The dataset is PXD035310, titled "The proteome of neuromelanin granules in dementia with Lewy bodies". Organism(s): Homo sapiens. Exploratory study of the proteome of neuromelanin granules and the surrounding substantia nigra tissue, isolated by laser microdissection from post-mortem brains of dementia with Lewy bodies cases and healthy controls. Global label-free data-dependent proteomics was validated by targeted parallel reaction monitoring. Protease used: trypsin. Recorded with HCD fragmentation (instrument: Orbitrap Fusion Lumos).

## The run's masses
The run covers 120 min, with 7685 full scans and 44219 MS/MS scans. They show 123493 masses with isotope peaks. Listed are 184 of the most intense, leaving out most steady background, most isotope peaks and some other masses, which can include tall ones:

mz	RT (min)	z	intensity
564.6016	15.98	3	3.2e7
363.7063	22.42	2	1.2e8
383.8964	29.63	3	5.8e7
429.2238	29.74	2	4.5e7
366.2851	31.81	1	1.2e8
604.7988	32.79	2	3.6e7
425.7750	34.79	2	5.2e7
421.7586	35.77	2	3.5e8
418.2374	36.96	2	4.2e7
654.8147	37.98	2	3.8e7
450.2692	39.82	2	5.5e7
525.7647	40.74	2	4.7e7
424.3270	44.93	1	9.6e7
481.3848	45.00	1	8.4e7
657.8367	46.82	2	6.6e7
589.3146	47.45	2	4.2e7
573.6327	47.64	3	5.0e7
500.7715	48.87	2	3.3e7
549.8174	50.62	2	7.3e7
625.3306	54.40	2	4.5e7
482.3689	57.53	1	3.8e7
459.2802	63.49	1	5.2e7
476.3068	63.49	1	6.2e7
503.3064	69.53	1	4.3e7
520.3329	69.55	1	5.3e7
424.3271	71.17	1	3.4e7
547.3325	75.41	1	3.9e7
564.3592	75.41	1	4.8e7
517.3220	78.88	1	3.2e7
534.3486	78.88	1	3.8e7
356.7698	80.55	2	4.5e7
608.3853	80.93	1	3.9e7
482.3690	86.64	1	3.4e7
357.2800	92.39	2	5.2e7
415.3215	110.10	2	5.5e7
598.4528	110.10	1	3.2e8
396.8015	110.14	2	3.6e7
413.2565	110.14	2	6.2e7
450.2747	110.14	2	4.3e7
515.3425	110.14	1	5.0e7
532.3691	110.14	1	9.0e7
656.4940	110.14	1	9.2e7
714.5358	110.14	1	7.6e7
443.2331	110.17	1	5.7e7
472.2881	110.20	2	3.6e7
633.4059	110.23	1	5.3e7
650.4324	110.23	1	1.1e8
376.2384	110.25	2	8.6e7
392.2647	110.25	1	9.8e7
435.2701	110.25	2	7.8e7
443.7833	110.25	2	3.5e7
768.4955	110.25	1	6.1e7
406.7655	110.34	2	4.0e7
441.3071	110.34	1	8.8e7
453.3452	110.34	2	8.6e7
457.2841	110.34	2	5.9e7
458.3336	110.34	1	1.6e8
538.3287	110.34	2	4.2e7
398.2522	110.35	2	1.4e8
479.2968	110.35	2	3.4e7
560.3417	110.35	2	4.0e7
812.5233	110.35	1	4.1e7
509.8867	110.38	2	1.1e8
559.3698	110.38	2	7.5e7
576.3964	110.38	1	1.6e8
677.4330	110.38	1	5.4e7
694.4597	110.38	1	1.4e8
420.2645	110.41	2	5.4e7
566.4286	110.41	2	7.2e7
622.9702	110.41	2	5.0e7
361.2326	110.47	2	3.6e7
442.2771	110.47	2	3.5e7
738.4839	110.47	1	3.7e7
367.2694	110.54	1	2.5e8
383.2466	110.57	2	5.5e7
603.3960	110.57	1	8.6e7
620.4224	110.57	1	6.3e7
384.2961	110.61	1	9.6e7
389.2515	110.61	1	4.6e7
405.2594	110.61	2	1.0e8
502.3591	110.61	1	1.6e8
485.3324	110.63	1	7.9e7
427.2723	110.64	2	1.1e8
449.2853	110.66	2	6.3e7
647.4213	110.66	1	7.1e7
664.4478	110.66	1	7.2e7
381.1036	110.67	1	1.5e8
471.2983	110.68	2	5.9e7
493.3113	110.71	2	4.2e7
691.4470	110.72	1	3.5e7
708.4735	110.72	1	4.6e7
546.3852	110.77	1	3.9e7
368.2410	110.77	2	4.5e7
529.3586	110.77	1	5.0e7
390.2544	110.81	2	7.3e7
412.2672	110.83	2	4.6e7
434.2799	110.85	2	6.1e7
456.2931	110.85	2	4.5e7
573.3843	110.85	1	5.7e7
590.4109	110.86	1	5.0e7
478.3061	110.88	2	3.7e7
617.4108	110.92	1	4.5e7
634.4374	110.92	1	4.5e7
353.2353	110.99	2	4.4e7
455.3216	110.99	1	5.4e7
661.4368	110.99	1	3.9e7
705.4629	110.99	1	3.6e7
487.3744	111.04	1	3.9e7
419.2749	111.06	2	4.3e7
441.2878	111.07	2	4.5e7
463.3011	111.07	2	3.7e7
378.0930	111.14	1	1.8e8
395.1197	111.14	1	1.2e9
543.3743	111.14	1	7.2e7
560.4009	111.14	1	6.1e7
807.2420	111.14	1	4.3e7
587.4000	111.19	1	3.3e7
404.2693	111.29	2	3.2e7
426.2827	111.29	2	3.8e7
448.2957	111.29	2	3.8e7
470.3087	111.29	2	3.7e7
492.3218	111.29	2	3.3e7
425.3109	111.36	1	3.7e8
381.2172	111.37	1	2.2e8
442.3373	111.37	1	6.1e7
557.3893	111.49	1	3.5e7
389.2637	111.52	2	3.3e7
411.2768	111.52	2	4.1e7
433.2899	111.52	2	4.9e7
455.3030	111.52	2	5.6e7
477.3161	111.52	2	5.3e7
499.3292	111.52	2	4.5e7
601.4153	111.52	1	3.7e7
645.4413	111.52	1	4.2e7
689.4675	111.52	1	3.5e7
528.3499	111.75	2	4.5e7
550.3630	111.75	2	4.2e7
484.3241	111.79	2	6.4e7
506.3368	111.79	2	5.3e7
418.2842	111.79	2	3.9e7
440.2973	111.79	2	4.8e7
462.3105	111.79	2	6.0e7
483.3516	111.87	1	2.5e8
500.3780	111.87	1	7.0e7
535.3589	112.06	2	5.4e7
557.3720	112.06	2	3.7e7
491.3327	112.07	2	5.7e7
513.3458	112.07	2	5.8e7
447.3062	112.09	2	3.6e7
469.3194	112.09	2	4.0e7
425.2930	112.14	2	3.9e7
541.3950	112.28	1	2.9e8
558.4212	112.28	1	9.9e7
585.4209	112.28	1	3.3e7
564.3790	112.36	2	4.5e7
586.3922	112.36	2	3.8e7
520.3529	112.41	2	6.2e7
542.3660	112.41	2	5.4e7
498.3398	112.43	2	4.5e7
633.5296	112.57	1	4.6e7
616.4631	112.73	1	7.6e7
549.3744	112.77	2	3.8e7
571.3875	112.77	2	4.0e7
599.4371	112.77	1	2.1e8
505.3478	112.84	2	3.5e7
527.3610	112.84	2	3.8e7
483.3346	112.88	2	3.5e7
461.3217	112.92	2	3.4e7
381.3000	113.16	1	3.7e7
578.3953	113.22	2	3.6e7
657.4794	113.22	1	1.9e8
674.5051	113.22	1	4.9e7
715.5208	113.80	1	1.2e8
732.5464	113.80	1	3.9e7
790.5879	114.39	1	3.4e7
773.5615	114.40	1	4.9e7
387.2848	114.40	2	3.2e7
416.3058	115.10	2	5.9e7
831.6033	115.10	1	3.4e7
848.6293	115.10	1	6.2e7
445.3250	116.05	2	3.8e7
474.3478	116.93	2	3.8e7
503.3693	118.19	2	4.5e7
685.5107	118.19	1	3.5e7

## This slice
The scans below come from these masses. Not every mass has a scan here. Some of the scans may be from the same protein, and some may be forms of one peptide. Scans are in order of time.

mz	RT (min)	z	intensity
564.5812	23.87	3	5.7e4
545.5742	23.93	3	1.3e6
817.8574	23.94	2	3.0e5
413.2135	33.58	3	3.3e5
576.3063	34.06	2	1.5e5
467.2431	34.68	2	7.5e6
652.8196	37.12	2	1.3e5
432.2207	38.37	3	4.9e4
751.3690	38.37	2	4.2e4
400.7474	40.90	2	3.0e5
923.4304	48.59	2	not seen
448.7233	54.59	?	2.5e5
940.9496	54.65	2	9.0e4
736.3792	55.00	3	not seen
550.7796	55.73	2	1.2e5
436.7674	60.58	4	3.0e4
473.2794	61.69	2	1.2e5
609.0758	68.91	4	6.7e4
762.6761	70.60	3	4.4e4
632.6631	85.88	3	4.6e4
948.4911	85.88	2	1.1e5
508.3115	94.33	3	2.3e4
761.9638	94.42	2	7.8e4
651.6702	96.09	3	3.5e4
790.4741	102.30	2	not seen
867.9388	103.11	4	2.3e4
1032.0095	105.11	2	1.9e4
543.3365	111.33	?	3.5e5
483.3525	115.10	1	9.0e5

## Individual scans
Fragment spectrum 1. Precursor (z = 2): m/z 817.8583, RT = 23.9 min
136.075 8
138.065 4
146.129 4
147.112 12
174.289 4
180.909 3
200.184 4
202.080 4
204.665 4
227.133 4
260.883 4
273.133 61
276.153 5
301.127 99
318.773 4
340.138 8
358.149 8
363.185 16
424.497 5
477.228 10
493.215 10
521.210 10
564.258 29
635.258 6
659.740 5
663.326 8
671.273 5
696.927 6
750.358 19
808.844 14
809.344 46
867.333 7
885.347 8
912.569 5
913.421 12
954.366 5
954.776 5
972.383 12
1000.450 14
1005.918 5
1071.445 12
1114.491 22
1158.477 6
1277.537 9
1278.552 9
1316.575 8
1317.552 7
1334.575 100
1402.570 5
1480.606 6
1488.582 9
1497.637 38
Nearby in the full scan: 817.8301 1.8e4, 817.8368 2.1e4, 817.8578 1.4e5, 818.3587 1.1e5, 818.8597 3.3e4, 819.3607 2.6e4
Peak identities: y12 = 1334.575 | b2 = 301.127 | a2 = 273.133 | precursor-NH3++ = 809.344 | y13 = 1497.637 | y5 = 564.258 | y10 = 1114.491 | y7 = 750.358 | y3 = 363.185 | precursor-H2O++ = 808.844 | y9 = 1000.450 | y1 = 147.112 | b8 = 972.383 | b9 = 1071.445 | y8 = 913.421 | a4 = 493.215 | y4 = 477.228 | b4 = 521.210 | b13 = 1488.582 | b3 = 358.149 | Imm-Y = 136.075 | y6 = 663.326 | b7 = 885.347 | b3-H2O = 340.138 | y12-H2O = 1316.575 | b7-H2O = 867.333 | y12-NH3 = 1317.552 | b10 = 1158.477 | b5 = 635.258 | y13-NH3 = 1480.606 | b12-H2O++ = 671.273 | b8-H2O = 954.366 | y2 = 276.153 | int(NS) = 202.080
Interpretation: HYGYNSYSVSNSEK (99%)

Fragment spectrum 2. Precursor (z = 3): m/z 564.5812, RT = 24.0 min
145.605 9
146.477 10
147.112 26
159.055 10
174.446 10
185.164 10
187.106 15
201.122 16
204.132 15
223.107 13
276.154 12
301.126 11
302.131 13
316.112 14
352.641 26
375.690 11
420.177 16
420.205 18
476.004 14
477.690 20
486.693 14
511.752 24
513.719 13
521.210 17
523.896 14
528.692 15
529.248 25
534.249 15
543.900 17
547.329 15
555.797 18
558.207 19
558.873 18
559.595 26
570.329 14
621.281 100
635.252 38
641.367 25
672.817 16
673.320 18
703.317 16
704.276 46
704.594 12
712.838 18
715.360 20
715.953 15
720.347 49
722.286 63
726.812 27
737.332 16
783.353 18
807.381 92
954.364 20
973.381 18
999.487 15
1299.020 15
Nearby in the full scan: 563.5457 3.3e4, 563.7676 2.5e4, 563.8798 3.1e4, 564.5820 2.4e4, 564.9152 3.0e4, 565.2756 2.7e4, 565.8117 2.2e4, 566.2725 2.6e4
Against scan 1, this peptide measures about 57.02 Da heavier. The peaks in common include scan 1's b2, b4 and b5. Shifted by that mass: scan 1's y1 to 204.132, y3 to 420.205, y4 to 534.249, y5 to 621.281, y6 to 720.347.
Peak identities: y5 = 621.281 | y7 = 807.381 | b6 = 722.286 | y6 = 720.347 | b6-H2O = 704.276 | b5 = 635.252 | b6-H2O++ = 352.641 | y9++ = 529.248 | b8-H2O++ = 477.690 | b8-H2O = 954.364 | y3 = 420.205 | b4 = 521.210 | y6-NH3 = 703.317 | y4 = 534.249 | y1-NH3 = 187.106 | y1 = 204.132 | b8++ = 486.693 | b2 = 301.126
Interpretation: HYGYNSYSVSNSEK(+57.02) (60%); else HYGYNSYSVSNSE(+57.02)K (10%)

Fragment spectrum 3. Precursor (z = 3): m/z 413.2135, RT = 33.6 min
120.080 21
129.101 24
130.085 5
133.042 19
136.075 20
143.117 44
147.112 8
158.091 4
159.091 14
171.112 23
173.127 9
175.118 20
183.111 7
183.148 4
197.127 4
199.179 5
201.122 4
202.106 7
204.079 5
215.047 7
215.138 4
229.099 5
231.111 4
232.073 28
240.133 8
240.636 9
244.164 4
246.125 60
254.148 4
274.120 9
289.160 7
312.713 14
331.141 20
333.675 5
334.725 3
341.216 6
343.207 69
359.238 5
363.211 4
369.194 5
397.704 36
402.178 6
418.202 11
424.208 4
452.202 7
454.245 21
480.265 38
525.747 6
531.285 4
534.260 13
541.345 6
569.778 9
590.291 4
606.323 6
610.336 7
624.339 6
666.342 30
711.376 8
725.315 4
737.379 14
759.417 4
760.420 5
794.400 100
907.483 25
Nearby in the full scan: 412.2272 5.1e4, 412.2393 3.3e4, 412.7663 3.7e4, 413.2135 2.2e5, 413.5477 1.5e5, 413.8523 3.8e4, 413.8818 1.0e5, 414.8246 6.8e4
Peak identities: y7 = 794.400 | y3 = 343.207 | int(C(+57.02)I-CO) = 246.125 | a2 = 143.117 | y4 = 480.265 | y7++ = 397.704 | y5 = 666.342 | int(AC(+57.02)) = 232.073 | y8 = 907.483 | b2 = 171.112 | y8++ = 454.245 | y1 = 175.118 | b3 = 331.141 | Imm-C(cam) = 133.042 | Imm-W = 159.091 | y6 = 737.379 | y9++ = 534.260 | y10++ = 569.778 | int(C(+57.02)I) = 274.120 | y4++ = 240.636 | int(GAWH) = 452.202 | int(AC(+57.02)IG) = 402.178 | y9-NH3++ = 525.747 | int(AC(+57.02)-CO) = 204.079 | y5++ = 333.675 | y6++ = 369.194 | y1-NH3 = 158.091
Interpretation: VAC(+57.02)IGAWHPAR (99%)

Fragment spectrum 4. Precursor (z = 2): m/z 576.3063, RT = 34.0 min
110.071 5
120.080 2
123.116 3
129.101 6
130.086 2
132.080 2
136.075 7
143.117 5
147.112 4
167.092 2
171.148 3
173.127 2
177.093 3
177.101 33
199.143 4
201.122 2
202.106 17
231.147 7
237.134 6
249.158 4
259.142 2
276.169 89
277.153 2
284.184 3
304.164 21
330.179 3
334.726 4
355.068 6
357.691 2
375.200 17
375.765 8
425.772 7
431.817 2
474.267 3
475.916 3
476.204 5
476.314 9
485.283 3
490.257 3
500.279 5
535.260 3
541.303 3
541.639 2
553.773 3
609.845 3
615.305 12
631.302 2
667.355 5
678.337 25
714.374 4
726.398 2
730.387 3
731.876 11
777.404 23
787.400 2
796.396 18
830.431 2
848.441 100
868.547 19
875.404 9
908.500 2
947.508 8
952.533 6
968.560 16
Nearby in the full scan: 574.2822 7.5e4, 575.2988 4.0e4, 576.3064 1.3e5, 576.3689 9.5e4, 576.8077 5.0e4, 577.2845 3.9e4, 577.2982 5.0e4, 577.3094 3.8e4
Peak identities: y9 = 848.441 | a2 = 276.169 | a1 = 177.101 | y7 = 678.337 | y8 = 777.404 | b2 = 304.164 | b3 = 375.200 | y10 = 947.508 | y1-H2O = 129.101 | y1 = 147.112 | b4 = 474.267 | y5 = 490.257 | y9-H2O = 830.431 | y1-NH3 = 130.086 | y2-NH3 = 201.122 | Imm-F = 120.080
Interpretation: (+57.02)-FVAVTSSNAAK (85%)

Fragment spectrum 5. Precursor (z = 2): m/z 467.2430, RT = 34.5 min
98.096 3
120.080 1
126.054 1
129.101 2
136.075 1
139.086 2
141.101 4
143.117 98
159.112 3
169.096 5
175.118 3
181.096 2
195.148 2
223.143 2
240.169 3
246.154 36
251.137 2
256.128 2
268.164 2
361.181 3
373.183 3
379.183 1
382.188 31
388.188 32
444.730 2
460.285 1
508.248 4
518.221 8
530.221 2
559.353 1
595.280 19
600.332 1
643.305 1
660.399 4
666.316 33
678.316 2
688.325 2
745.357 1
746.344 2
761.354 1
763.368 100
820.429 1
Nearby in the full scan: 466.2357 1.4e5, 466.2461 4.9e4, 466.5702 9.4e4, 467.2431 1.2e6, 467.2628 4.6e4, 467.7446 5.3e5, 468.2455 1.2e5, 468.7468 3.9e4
Peak identities: y7 = 763.368 | a1 = 143.117 | y2 = 246.154 | y6 = 666.316 | y7++ = 382.188 | y5 = 595.280 | int(PASFD) = 518.221 | int(PA) = 169.096 | int(PA-CO) = 141.101 | y4 = 508.248 | y1 = 175.118 | y3 = 361.181 | a2 = 240.169 | y7-H2O++ = 373.183 | b2 = 268.164 | y7-NH3 = 746.344 | int(PAS) = 256.128 | b6 = 688.325 | Imm-F = 120.080 | y7-H2O = 745.357
Interpretation: (+57.02)-LPASFDAR (85%)

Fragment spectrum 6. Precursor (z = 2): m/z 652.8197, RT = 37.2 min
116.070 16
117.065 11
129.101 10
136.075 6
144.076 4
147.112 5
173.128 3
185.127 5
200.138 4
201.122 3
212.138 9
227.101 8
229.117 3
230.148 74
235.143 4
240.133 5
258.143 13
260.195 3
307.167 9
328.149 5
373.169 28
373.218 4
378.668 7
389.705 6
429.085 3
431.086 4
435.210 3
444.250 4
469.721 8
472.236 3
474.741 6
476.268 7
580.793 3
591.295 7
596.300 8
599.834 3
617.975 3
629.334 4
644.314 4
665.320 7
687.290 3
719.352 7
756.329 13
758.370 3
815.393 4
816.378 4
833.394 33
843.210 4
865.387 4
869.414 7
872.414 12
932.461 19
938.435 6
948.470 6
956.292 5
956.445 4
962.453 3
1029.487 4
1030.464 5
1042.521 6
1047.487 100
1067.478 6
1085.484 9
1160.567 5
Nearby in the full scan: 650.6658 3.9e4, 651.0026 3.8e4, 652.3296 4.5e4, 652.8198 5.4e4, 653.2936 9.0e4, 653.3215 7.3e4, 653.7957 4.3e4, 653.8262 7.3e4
Peak identities: y9 = 1047.487 | a2 = 230.148 | y7 = 833.394 | b3 = 373.169 | y8 = 932.461 | b2 = 258.143 | a1 = 117.065 | y1-H2O = 129.101 | y5 = 591.295 | y4 = 476.268 | y6 = 719.352 | y10 = 1160.567 | b2-H2O = 240.133 | y1 = 147.112 | y9-NH3 = 1030.464 | y9-H2O = 1029.487 | b4 = 472.236 | int(LD) = 229.117 | int(LD-CO) = 201.122 | y2 = 260.195 | y10++ = 580.793
Interpretation: (+57.02)-SLDVNQDSELK (65%)

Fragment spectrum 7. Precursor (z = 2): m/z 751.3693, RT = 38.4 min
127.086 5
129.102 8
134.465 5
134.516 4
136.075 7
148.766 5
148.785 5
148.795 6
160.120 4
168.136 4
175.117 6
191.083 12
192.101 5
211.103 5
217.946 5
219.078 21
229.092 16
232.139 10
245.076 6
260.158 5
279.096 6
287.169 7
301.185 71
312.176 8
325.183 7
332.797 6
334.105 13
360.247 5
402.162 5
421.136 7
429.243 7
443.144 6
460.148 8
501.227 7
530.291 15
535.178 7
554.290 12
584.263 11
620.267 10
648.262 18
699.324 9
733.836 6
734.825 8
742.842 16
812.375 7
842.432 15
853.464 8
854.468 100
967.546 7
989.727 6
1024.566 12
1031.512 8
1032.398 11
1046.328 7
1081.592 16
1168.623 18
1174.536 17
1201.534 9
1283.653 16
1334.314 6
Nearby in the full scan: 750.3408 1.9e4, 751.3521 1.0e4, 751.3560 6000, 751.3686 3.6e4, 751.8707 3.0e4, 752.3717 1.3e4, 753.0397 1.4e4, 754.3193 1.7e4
Peak identities: y8 = 854.468 | y3 = 301.185 | b2 = 219.078 | y12 = 1168.623 | b7 = 648.262 | y13 = 1283.653 | y11 = 1081.592 | y5 = 530.291 | b3 = 334.105 | int(PQVTQ) = 554.290 | a2 = 191.083 | y10 = 1024.566 | b7-CH4SO = 584.263 | a7 = 620.267 | b12 = 1201.534 | y1-H2O = 129.102 | b5-H2O = 460.148 | int(PQV) = 325.183 | b4 = 421.136 | y4 = 429.243 | b6 = 535.178 | y9 = 967.546
Interpretation: M(+15.99)ADSGGLPQVTQPGK (99%)

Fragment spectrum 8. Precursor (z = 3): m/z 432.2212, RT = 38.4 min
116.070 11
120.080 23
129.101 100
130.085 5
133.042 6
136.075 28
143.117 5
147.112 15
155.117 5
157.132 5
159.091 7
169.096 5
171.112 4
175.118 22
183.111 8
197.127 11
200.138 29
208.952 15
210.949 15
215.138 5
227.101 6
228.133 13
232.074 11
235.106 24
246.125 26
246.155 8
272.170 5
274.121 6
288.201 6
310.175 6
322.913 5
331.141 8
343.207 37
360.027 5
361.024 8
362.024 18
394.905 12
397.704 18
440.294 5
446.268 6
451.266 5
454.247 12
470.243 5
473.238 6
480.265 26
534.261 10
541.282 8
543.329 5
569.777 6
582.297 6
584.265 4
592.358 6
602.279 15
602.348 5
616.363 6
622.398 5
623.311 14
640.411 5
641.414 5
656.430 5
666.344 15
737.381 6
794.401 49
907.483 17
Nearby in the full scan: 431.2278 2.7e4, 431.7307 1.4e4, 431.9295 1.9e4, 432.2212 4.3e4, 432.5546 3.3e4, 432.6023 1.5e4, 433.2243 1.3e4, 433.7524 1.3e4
Relative to scan 3, this peptide measures about 57.02 Da heavier. Recurring here: scan 3's y5, y6, y7, y7++, y8, y8++, y9++ and y10++. Moved by the same mass: that scan's b2 to 228.133.
Peak identities: a1 = 129.101 | y7 = 794.401 | y3 = 343.207 | a2 = 200.138 | y4 = 480.265 | int(C(+57.02)I-CO) = 246.125 | y1 = 175.118 | y7++ = 397.704 | y8 = 907.483 | y5 = 666.344 | b2 = 228.133 | y8++ = 454.247 | int(AC(+57.02)) = 232.074 | y9++ = 534.261 | int(C(+57.02)IG) = 331.141 | y2 = 246.155 | Imm-W = 159.091 | Imm-C(cam) = 133.042 | y6 = 737.381 | int(C(+57.02)I) = 274.121 | y10++ = 569.777 | int(IG-CO) = 143.117 | int(PA) = 169.096 | int(IG) = 171.112
Interpretation: (+57.02)-VAC(+57.02)IGAWHPAR (85%)

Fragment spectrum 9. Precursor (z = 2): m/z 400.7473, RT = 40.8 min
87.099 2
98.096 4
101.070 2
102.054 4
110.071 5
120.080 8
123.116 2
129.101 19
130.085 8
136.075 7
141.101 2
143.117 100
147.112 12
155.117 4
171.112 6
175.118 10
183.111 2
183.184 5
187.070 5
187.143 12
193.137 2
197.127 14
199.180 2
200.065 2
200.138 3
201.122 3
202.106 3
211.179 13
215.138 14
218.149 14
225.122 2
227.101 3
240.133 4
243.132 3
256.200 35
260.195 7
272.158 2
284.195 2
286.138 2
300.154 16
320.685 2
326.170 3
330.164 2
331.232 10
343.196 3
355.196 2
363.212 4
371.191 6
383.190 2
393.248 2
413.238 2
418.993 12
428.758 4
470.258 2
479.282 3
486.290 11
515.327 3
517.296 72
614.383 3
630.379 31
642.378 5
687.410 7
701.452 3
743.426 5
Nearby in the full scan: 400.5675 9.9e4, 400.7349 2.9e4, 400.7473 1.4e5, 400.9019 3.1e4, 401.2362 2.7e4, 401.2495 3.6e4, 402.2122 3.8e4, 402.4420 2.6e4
Peak identities: a1 = 143.117 | y5 = 517.296 | a2 = 256.200 | y6 = 630.379 | y1-H2O = 129.101 | int(IGE) = 300.154 | int(EL-CO) = 215.138 | y2 = 218.149 | y1 = 147.112 | y3 = 331.232 | y1-NH3 = 130.085 | int(GELA) = 371.191 | b1 = 171.112 | int(GE) = 187.070 | Imm-E = 102.054 | y2-H2O = 200.138 | y2-NH3 = 201.122 | int(EL) = 243.132 | int(IGEL) = 413.238 | b2 = 284.195 | b4 = 470.258 | int(EL-H2O) = 225.122
Interpretation: (+57.02)-LIGELAK (90%)

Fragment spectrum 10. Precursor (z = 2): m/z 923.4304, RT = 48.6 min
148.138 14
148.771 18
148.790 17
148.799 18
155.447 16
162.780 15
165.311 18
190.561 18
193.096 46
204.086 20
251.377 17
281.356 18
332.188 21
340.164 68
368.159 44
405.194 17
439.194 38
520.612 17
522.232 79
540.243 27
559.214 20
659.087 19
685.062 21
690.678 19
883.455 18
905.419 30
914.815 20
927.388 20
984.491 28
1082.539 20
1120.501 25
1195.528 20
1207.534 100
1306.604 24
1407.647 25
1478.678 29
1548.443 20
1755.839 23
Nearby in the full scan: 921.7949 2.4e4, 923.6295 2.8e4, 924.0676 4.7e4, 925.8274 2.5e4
Peak identities: y12 = 1207.534 | b4-H2O = 522.232 | a2 = 340.164 | a1 = 193.096 | b2 = 368.159 | b3 = 439.194 | y8 = 905.419 | y15 = 1478.678 | b4 = 540.243 | y14 = 1407.647 | y11 = 1120.501 | y13 = 1306.604 | y3 = 405.194
Interpretation: (+57.02)-YFATVSGSASEANVEEK (35%)

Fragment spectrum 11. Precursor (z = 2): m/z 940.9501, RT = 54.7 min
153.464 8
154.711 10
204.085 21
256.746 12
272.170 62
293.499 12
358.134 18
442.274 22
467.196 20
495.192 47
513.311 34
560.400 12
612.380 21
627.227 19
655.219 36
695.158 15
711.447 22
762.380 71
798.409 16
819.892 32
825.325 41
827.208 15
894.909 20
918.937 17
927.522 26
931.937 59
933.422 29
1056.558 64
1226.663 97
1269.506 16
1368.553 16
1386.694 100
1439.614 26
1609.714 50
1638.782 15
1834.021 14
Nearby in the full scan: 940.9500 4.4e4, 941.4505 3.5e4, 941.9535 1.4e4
Peak identities: y13 = 1386.694 | y12 = 1226.663 | y14++ = 762.380 | y10 = 1056.558 | y2 = 272.170 | precursor-H2O++ = 931.937 | b15 = 1609.714 | b4 = 495.192 | b7 = 825.325 | b5 = 655.219 | y5 = 513.311 | y15++ = 819.892 | y9 = 927.522 | b13 = 1439.614 | y7 = 711.447 | y4 = 442.274 | y6 = 612.380 | a4 = 467.196 | a5 = 627.227 | b3 = 358.134 | b11 = 1269.506 | y15 = 1638.782
Interpretation: (+57.02)-GQDHC(+57.02)GIESEVVAGIPR (70%)

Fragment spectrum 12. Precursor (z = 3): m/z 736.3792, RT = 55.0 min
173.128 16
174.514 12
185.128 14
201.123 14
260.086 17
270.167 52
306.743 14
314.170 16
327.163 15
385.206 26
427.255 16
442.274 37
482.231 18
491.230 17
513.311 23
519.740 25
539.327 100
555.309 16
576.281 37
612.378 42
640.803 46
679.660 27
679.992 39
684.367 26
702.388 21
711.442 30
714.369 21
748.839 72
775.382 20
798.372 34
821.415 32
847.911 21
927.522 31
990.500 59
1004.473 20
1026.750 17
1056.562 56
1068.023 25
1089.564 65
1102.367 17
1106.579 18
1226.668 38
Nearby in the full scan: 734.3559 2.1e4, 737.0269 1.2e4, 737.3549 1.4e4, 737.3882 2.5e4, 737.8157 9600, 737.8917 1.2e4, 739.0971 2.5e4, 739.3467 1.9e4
Peak identities: b13++ = 748.839 | y10 = 1056.562 | b11++ = 640.803 | y6 = 612.378 | y12 = 1226.668 | b10++ = 576.281 | y4 = 442.274 | b14++ = 798.372 | b7 = 821.415 | y9 = 927.522 | y7 = 711.442 | b6 = 684.367 | b9++ = 519.740 | y5 = 513.311 | b15++ = 847.911 | b8++ = 491.230
Interpretation: ILRGQ(+0.98)DHC(+57.02)GIESEVVAGIPR (90%)

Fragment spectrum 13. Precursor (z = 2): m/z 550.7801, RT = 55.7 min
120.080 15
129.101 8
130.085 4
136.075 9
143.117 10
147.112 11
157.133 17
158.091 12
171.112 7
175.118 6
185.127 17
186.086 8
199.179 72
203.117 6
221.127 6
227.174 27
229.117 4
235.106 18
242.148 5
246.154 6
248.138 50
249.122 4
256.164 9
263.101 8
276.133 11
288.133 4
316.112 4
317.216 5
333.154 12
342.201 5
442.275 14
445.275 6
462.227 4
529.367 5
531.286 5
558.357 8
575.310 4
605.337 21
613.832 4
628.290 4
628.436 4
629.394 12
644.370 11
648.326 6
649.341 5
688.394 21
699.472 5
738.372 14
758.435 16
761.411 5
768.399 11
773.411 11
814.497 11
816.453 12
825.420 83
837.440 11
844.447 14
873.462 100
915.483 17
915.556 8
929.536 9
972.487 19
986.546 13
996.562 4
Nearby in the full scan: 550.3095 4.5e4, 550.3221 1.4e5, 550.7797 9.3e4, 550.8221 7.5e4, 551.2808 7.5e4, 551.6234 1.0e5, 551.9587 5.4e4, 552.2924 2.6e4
Peak identities: y7 = 825.420 | a2 = 248.138 | y5 = 605.337 | y8 = 972.487 | Imm-F = 120.080 | y4 = 442.275 | b3 = 333.154 | y1-NH3 = 158.091 | y6 = 768.399 | b2 = 276.133 | Imm-Y = 136.075 | y1 = 175.118
Interpretation: (+57.02)-AFGYYGPLR (85%)

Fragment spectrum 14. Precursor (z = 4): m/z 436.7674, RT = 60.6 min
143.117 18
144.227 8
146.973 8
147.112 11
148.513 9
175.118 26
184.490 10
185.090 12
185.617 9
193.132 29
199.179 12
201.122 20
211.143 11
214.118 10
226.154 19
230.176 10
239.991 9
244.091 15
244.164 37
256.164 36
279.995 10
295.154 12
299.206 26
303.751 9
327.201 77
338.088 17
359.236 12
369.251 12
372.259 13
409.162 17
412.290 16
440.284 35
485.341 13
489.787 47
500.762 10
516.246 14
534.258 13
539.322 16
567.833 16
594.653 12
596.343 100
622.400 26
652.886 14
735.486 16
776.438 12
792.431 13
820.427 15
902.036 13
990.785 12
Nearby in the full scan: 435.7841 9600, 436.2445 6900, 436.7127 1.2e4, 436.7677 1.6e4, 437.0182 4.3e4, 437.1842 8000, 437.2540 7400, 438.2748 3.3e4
Peak identities: y11++ = 596.343 | b4 = 327.201 | y8++ = 489.787 | y2 = 244.164 | b3 = 256.164 | b5 = 440.284 | y5 = 622.400 | a4 = 299.206 | y2-H2O = 226.154 | y10++ = 567.833 | y9++ = 539.322 | y6 = 735.486 | a5 = 412.290 | int(DQ) = 244.091 | y12++ = 652.886 | y3 = 372.259 | y4 = 485.341 | y1 = 147.112 | int(AAA) = 214.118
Interpretation: LAAAILGGVDQIHIKPK (99%)

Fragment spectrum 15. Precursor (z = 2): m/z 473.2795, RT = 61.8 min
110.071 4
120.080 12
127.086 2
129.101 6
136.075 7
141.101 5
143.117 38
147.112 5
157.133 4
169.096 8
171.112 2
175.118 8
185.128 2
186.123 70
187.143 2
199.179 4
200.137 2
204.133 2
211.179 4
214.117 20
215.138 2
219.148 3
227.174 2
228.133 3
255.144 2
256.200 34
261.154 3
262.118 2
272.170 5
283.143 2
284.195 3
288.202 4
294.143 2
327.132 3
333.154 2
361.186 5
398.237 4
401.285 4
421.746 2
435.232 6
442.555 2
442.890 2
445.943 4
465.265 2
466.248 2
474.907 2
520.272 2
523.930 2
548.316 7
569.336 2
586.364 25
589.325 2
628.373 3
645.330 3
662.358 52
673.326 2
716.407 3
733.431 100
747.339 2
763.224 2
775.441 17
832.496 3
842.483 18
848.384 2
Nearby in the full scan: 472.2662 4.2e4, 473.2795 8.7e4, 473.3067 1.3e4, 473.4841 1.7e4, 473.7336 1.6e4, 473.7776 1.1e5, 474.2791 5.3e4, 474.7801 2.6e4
Peak identities: y5 = 662.358 | a1 = 143.117 | a2 = 256.200 | y6 = 775.441 | y1 = 175.118 | Imm-Y = 136.075 | y4 = 548.316 | y3 = 435.232 | y2 = 272.170 | b3 = 398.237 | y5-NH3 = 645.330 | b2 = 284.195 | b1 = 171.112 | y2-NH3 = 255.144
Interpretation: (+57.02)-LLNLYPR (90%)

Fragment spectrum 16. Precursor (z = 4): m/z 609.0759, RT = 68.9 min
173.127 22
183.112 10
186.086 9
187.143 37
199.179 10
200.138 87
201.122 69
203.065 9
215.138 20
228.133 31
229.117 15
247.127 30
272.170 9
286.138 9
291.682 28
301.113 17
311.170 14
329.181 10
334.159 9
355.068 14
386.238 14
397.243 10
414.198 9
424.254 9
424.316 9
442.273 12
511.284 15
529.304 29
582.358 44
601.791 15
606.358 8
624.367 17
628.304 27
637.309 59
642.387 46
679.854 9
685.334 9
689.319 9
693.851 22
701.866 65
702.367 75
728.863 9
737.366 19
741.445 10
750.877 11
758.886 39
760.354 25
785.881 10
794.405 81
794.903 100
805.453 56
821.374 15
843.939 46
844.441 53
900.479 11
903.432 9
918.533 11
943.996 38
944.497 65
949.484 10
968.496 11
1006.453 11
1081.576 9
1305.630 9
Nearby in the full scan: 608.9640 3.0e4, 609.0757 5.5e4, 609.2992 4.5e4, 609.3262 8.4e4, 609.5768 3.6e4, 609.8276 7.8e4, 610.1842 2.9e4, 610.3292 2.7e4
Peak identities: a2 = 200.138 | y20+++ = 702.367 | y9 = 944.497 | b6 = 642.387 | y18-H2O++ = 943.996 | b2 = 228.133 | b5 = 529.304 | b6-H2O = 624.367 | b5-H2O = 511.284 | b3-H2O = 311.170 | b4 = 442.273 | b7 = 741.445 | b3 = 329.181 | b4-H2O = 424.254
Interpretation: NITLSLVANPSHLEAAD(+57.02)PVVMGK (15%); else NITLSLVANPSHLEAADPVVM(+57.02)GK (15%)

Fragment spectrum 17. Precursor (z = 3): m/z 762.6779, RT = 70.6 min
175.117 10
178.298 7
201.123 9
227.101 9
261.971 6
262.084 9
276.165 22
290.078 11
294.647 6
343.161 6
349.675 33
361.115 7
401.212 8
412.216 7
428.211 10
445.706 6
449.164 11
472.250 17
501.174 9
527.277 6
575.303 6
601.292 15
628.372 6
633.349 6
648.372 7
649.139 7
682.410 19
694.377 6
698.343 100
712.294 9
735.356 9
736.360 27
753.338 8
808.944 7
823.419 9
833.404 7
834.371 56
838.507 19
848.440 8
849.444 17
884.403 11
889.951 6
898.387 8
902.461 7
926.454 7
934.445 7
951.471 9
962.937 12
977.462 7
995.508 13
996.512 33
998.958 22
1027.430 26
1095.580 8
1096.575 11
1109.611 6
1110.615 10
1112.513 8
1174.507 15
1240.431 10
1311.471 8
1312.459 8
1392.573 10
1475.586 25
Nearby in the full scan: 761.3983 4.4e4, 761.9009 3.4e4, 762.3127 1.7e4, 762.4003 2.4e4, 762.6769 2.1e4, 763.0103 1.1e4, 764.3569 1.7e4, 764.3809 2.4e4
Peak identities: y6 = 698.343 | y6++ = 349.675 | b8 = 1027.430 | b12 = 1475.586 | y4 = 472.250 | b9 = 1174.507 | y5 = 601.292 | int(FGED) = 449.164 | y1 = 175.117 | y3 = 401.212 | y10 = 1112.513 | b7 = 898.387 | y8 = 926.454
Interpretation: K(+57.02)EDGTFYEFGEDIPEAPER (15%); else KE(+57.02)DGTFYEFGEDIPEAPER (15%); else KED(+57.02)GTFYEFGEDIPEAPER (15%); else (+57.02)-KEDGTFYEFGEDIPEAPER (10%)

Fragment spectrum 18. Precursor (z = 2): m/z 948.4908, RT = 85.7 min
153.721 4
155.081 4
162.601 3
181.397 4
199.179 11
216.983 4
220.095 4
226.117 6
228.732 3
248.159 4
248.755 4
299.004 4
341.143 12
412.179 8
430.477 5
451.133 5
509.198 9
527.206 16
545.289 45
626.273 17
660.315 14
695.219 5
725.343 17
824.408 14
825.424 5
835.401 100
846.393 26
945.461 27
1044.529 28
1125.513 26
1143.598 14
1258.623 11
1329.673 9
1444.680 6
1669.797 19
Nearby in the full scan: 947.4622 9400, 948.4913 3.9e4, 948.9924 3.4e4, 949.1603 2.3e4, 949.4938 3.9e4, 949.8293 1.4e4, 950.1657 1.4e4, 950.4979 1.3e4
Peak identities: y16++ = 835.401 | y5 = 545.289 | y9 = 1044.529 | y8 = 945.461 | y7 = 846.393 | y16 = 1669.797 | int(PGADAD) = 527.206 | y6 = 660.315 | y10 = 1143.598 | int(PGAD) = 341.143 | y11 = 1258.623 | a2 = 199.179 | int(PGADA) = 412.179 | y13 = 1444.680 | int(PGA) = 226.117 | y2 = 248.159 | int(PG) = 155.081
Interpretation: IIPGADADVVVWDPEATK (99%)

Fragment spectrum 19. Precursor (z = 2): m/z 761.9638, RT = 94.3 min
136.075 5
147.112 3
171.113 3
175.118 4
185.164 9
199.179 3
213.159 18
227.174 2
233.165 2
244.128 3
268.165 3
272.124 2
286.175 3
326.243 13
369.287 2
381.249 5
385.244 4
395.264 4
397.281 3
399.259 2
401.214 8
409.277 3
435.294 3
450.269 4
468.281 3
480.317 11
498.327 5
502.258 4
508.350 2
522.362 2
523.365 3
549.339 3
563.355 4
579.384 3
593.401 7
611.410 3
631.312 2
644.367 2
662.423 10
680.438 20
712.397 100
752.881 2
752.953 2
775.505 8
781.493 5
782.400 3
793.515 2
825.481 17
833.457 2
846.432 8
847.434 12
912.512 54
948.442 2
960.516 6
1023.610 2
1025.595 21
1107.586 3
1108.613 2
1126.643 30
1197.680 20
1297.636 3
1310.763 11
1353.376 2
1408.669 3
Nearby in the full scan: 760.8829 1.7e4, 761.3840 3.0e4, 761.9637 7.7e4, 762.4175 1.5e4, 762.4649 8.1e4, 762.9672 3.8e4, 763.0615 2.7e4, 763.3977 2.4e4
Peak identities: y6 = 712.397 | y8 = 912.512 | y10 = 1126.643 | y9 = 1025.595 | y11 = 1197.680 | b7-H2O = 680.438 | b2 = 213.159 | y7 = 825.481 | b3 = 326.243 | b5-H2O = 480.317 | y12 = 1310.763 | a2 = 185.164 | y3 = 401.214 | b6-H2O = 593.401 | b5 = 498.327 | y1 = 175.118 | y4 = 502.258 | b4 = 397.281 | int(LAT-H2O) = 268.165 | int(LAT) = 286.175 | b6 = 611.410 | int(LL-CO) = 199.179 | precursor-H2O++ = 752.953 | b8-H2O = 793.515 | int(LL) = 227.174 | int(LLAT) = 399.259 | a4 = 369.287
Interpretation: VLLATLSIPITPER (99%)

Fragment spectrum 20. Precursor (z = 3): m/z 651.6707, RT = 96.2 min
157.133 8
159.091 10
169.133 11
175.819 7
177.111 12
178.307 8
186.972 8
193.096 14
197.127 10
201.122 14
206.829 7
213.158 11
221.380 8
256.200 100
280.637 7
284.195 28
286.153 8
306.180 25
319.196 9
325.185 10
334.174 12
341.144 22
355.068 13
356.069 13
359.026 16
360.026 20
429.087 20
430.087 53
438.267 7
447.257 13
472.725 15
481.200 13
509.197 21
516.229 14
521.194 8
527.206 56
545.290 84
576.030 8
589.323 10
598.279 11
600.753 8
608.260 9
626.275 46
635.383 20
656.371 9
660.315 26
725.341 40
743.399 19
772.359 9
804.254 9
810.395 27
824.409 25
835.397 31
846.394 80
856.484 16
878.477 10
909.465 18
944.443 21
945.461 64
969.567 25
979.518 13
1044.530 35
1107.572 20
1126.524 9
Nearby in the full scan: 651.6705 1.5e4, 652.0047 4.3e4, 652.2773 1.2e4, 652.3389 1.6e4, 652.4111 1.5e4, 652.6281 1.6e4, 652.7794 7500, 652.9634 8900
Relative to scan 18, the neutral mass is about 57.02 Da heavier. Shared peaks include that scan's y5, y6, y7, y8, y9 and y16++.
Peak identities: a2 = 256.200 | y5 = 545.290 | y7 = 846.394 | y8 = 945.461 | int(PGADAD) = 527.206 | y9 = 1044.530 | y16++ = 835.397 | b2 = 284.195 | b8 = 810.395 | y6 = 660.315 | int(PGAD) = 341.144 | b9 = 909.465 | Imm-W = 159.091 | y3 = 319.196 | b4 = 438.267
Interpretation: (+57.02)-IIPGADADVVVWDPEATK (70%)

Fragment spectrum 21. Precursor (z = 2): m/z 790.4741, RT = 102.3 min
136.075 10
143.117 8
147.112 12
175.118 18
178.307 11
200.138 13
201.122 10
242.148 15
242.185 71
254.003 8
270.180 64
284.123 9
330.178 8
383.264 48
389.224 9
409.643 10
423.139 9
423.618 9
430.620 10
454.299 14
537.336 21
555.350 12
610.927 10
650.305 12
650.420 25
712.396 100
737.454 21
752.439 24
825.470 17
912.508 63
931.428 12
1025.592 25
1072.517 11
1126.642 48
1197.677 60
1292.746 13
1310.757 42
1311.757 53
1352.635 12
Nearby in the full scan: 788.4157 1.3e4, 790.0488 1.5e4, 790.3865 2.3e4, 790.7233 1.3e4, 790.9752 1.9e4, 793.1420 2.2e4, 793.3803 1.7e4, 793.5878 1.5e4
Against scan 19, the neutral mass is about 57.02 Da heavier. The peaks in common include that scan's y1, y6, y7, y8, y9, y10, y11 and y12. Moved by the same mass: that scan's b2 to 270.180, b3 to 383.264, b4 to 454.299, b5 to 555.350.
Peak identities: y6 = 712.396 | a2 = 242.185 | b2 = 270.180 | y8 = 912.508 | y11 = 1197.677 | y12 isotope = 1311.757 | y10 = 1126.642 | b3 = 383.264 | y12 = 1310.757 | y9 = 1025.592 | b6-H2O = 650.420 | b7-H2O = 737.454 | b5-H2O = 537.336 | y1 = 175.118 | y7 = 825.470 | b4 = 454.299 | y12-H2O = 1292.746 | b5 = 555.350 | int(LS) = 201.122
Interpretation: (+57.02)-VLLATLSIPITPER (65%)

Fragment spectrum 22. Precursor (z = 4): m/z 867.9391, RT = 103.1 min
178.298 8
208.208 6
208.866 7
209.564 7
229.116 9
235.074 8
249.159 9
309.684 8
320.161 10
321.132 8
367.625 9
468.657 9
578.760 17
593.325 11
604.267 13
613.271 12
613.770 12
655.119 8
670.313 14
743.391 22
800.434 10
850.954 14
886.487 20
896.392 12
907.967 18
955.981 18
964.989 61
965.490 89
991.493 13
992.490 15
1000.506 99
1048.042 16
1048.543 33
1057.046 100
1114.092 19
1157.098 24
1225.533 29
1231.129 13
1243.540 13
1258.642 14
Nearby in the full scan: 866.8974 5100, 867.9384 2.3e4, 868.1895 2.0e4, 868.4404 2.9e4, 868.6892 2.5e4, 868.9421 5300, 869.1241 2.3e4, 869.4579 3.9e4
Peak identities: y19++ = 1057.046 | y18++ = 1000.506 | y17++ isotope = 965.490 | y17++ = 964.989 | y19-NH3++ = 1048.543 | b11-H2O = 1225.533 | y21++ = 1157.098 | y13++ = 743.391 | y7 = 886.487 | y16++ = 907.967 | y17-H2O++ = 955.981 | y19-H2O++ = 1048.042 | y11 = 1258.642 | y18-H2O++ = 991.493 | b11 = 1243.540 | b8 = 896.392 | y5 = 593.325 | b2 = 229.116 | int(M(+15.99)S) = 235.074
Interpretation: LDTNTSTYLM(+15.99)SLLANDTLNIVASDHRPFTTK (90%)

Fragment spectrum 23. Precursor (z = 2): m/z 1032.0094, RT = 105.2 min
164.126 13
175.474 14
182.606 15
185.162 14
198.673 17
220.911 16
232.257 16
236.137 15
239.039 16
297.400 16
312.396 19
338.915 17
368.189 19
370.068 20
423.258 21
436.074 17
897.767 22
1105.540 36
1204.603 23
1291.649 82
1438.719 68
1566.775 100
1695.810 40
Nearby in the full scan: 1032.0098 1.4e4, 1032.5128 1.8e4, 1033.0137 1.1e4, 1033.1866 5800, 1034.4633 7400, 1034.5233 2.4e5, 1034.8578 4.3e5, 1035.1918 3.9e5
Peak identities: y13 = 1566.775 | y10 = 1291.649 | y11 = 1438.719 | y14 = 1695.810 | y8 = 1105.540 | y9 = 1204.603 | y3 = 423.258 | b4 = 368.189
Interpretation: NGPVEGAFSVYSD(+57.02)FLLYK (35%)

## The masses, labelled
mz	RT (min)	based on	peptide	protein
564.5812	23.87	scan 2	HYGYNSYSVSNSEK(+57.02) (uncertain)	CTSB, if the peptide is right
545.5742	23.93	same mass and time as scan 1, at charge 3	HYGYNSYSVSNSEK	CTSB
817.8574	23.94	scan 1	HYGYNSYSVSNSEK	CTSB
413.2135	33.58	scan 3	VAC(+57.02)IGAWHPAR	RPL3 (or a close relative)
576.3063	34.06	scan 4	(+57.02)-FVAVTSSNAAK	DPYSL5
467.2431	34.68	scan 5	(+57.02)-LPASFDAR	CTSB
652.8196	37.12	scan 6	(+57.02)-SLDVNQDSELK (uncertain)	S100A13, if the peptide is right
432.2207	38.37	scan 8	(+57.02)-VAC(+57.02)IGAWHPAR	RPL3 (or a close relative)
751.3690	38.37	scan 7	M(+15.99)ADSGGLPQVTQPGK	NDRG4 (or a close relative)
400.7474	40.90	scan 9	(+57.02)-LIGELAK	S100A13
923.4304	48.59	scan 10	(+57.02)-YFATVSGSASEANVEEK (only a guess)	MYO5A, if the peptide is right
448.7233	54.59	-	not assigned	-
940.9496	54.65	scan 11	(+57.02)-GQDHC(+57.02)GIESEVVAGIPR (uncertain)	CTSB, if the peptide is right
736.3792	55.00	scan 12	ILRGQ(+0.98)DHC(+57.02)GIESEVVAGIPR	CTSB
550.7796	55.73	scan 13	(+57.02)-AFGYYGPLR	SRSF3
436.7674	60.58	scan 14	LAAAILGGVDQIHIKPK	FBLL1
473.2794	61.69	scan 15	(+57.02)-LLNLYPR	DPYSL5
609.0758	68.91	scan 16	NITLSLVANPSHLEAAD(+57.02)PVVMGK (only a guess)	OGDH, if the peptide is right
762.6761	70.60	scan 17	K(+57.02)EDGTFYEFGEDIPEAPER (only a guess)	NARS1, if the peptide is right
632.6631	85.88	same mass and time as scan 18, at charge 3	IIPGADADVVVWDPEATK	DPYSL5
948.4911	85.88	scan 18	IIPGADADVVVWDPEATK	DPYSL5
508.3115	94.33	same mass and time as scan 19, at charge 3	VLLATLSIPITPER	EIF3A
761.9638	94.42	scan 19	VLLATLSIPITPER	EIF3A
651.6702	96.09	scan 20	(+57.02)-IIPGADADVVVWDPEATK (uncertain)	DPYSL5, if the peptide is right
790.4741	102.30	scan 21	(+57.02)-VLLATLSIPITPER (uncertain)	EIF3A, if the peptide is right
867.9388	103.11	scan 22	LDTNTSTYLM(+15.99)SLLANDTLNIVASDHRPFTTK	DPYSL5
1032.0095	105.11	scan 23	NGPVEGAFSVYSD(+57.02)FLLYK (only a guess)	CTSB, if the peptide is right
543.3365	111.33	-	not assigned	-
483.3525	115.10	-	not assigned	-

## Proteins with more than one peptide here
- Scans 1, 5 and 12: 3 peptides of Cathepsin B (CTSB, P07858). These scans cover residues 80-87, 224-237 and 312-331 of its 339 residues. Scans 2, 11 and 23 may belong here too.
- Scans 4, 15, 18 and 22: 4 peptides of Dihydropyrimidinase-related protein 5 (DPYSL5, Q9BPU6). These scans cover residues 302-332, 373-390 and 394-411 of its 564 residues. Scan 20 may belong here too.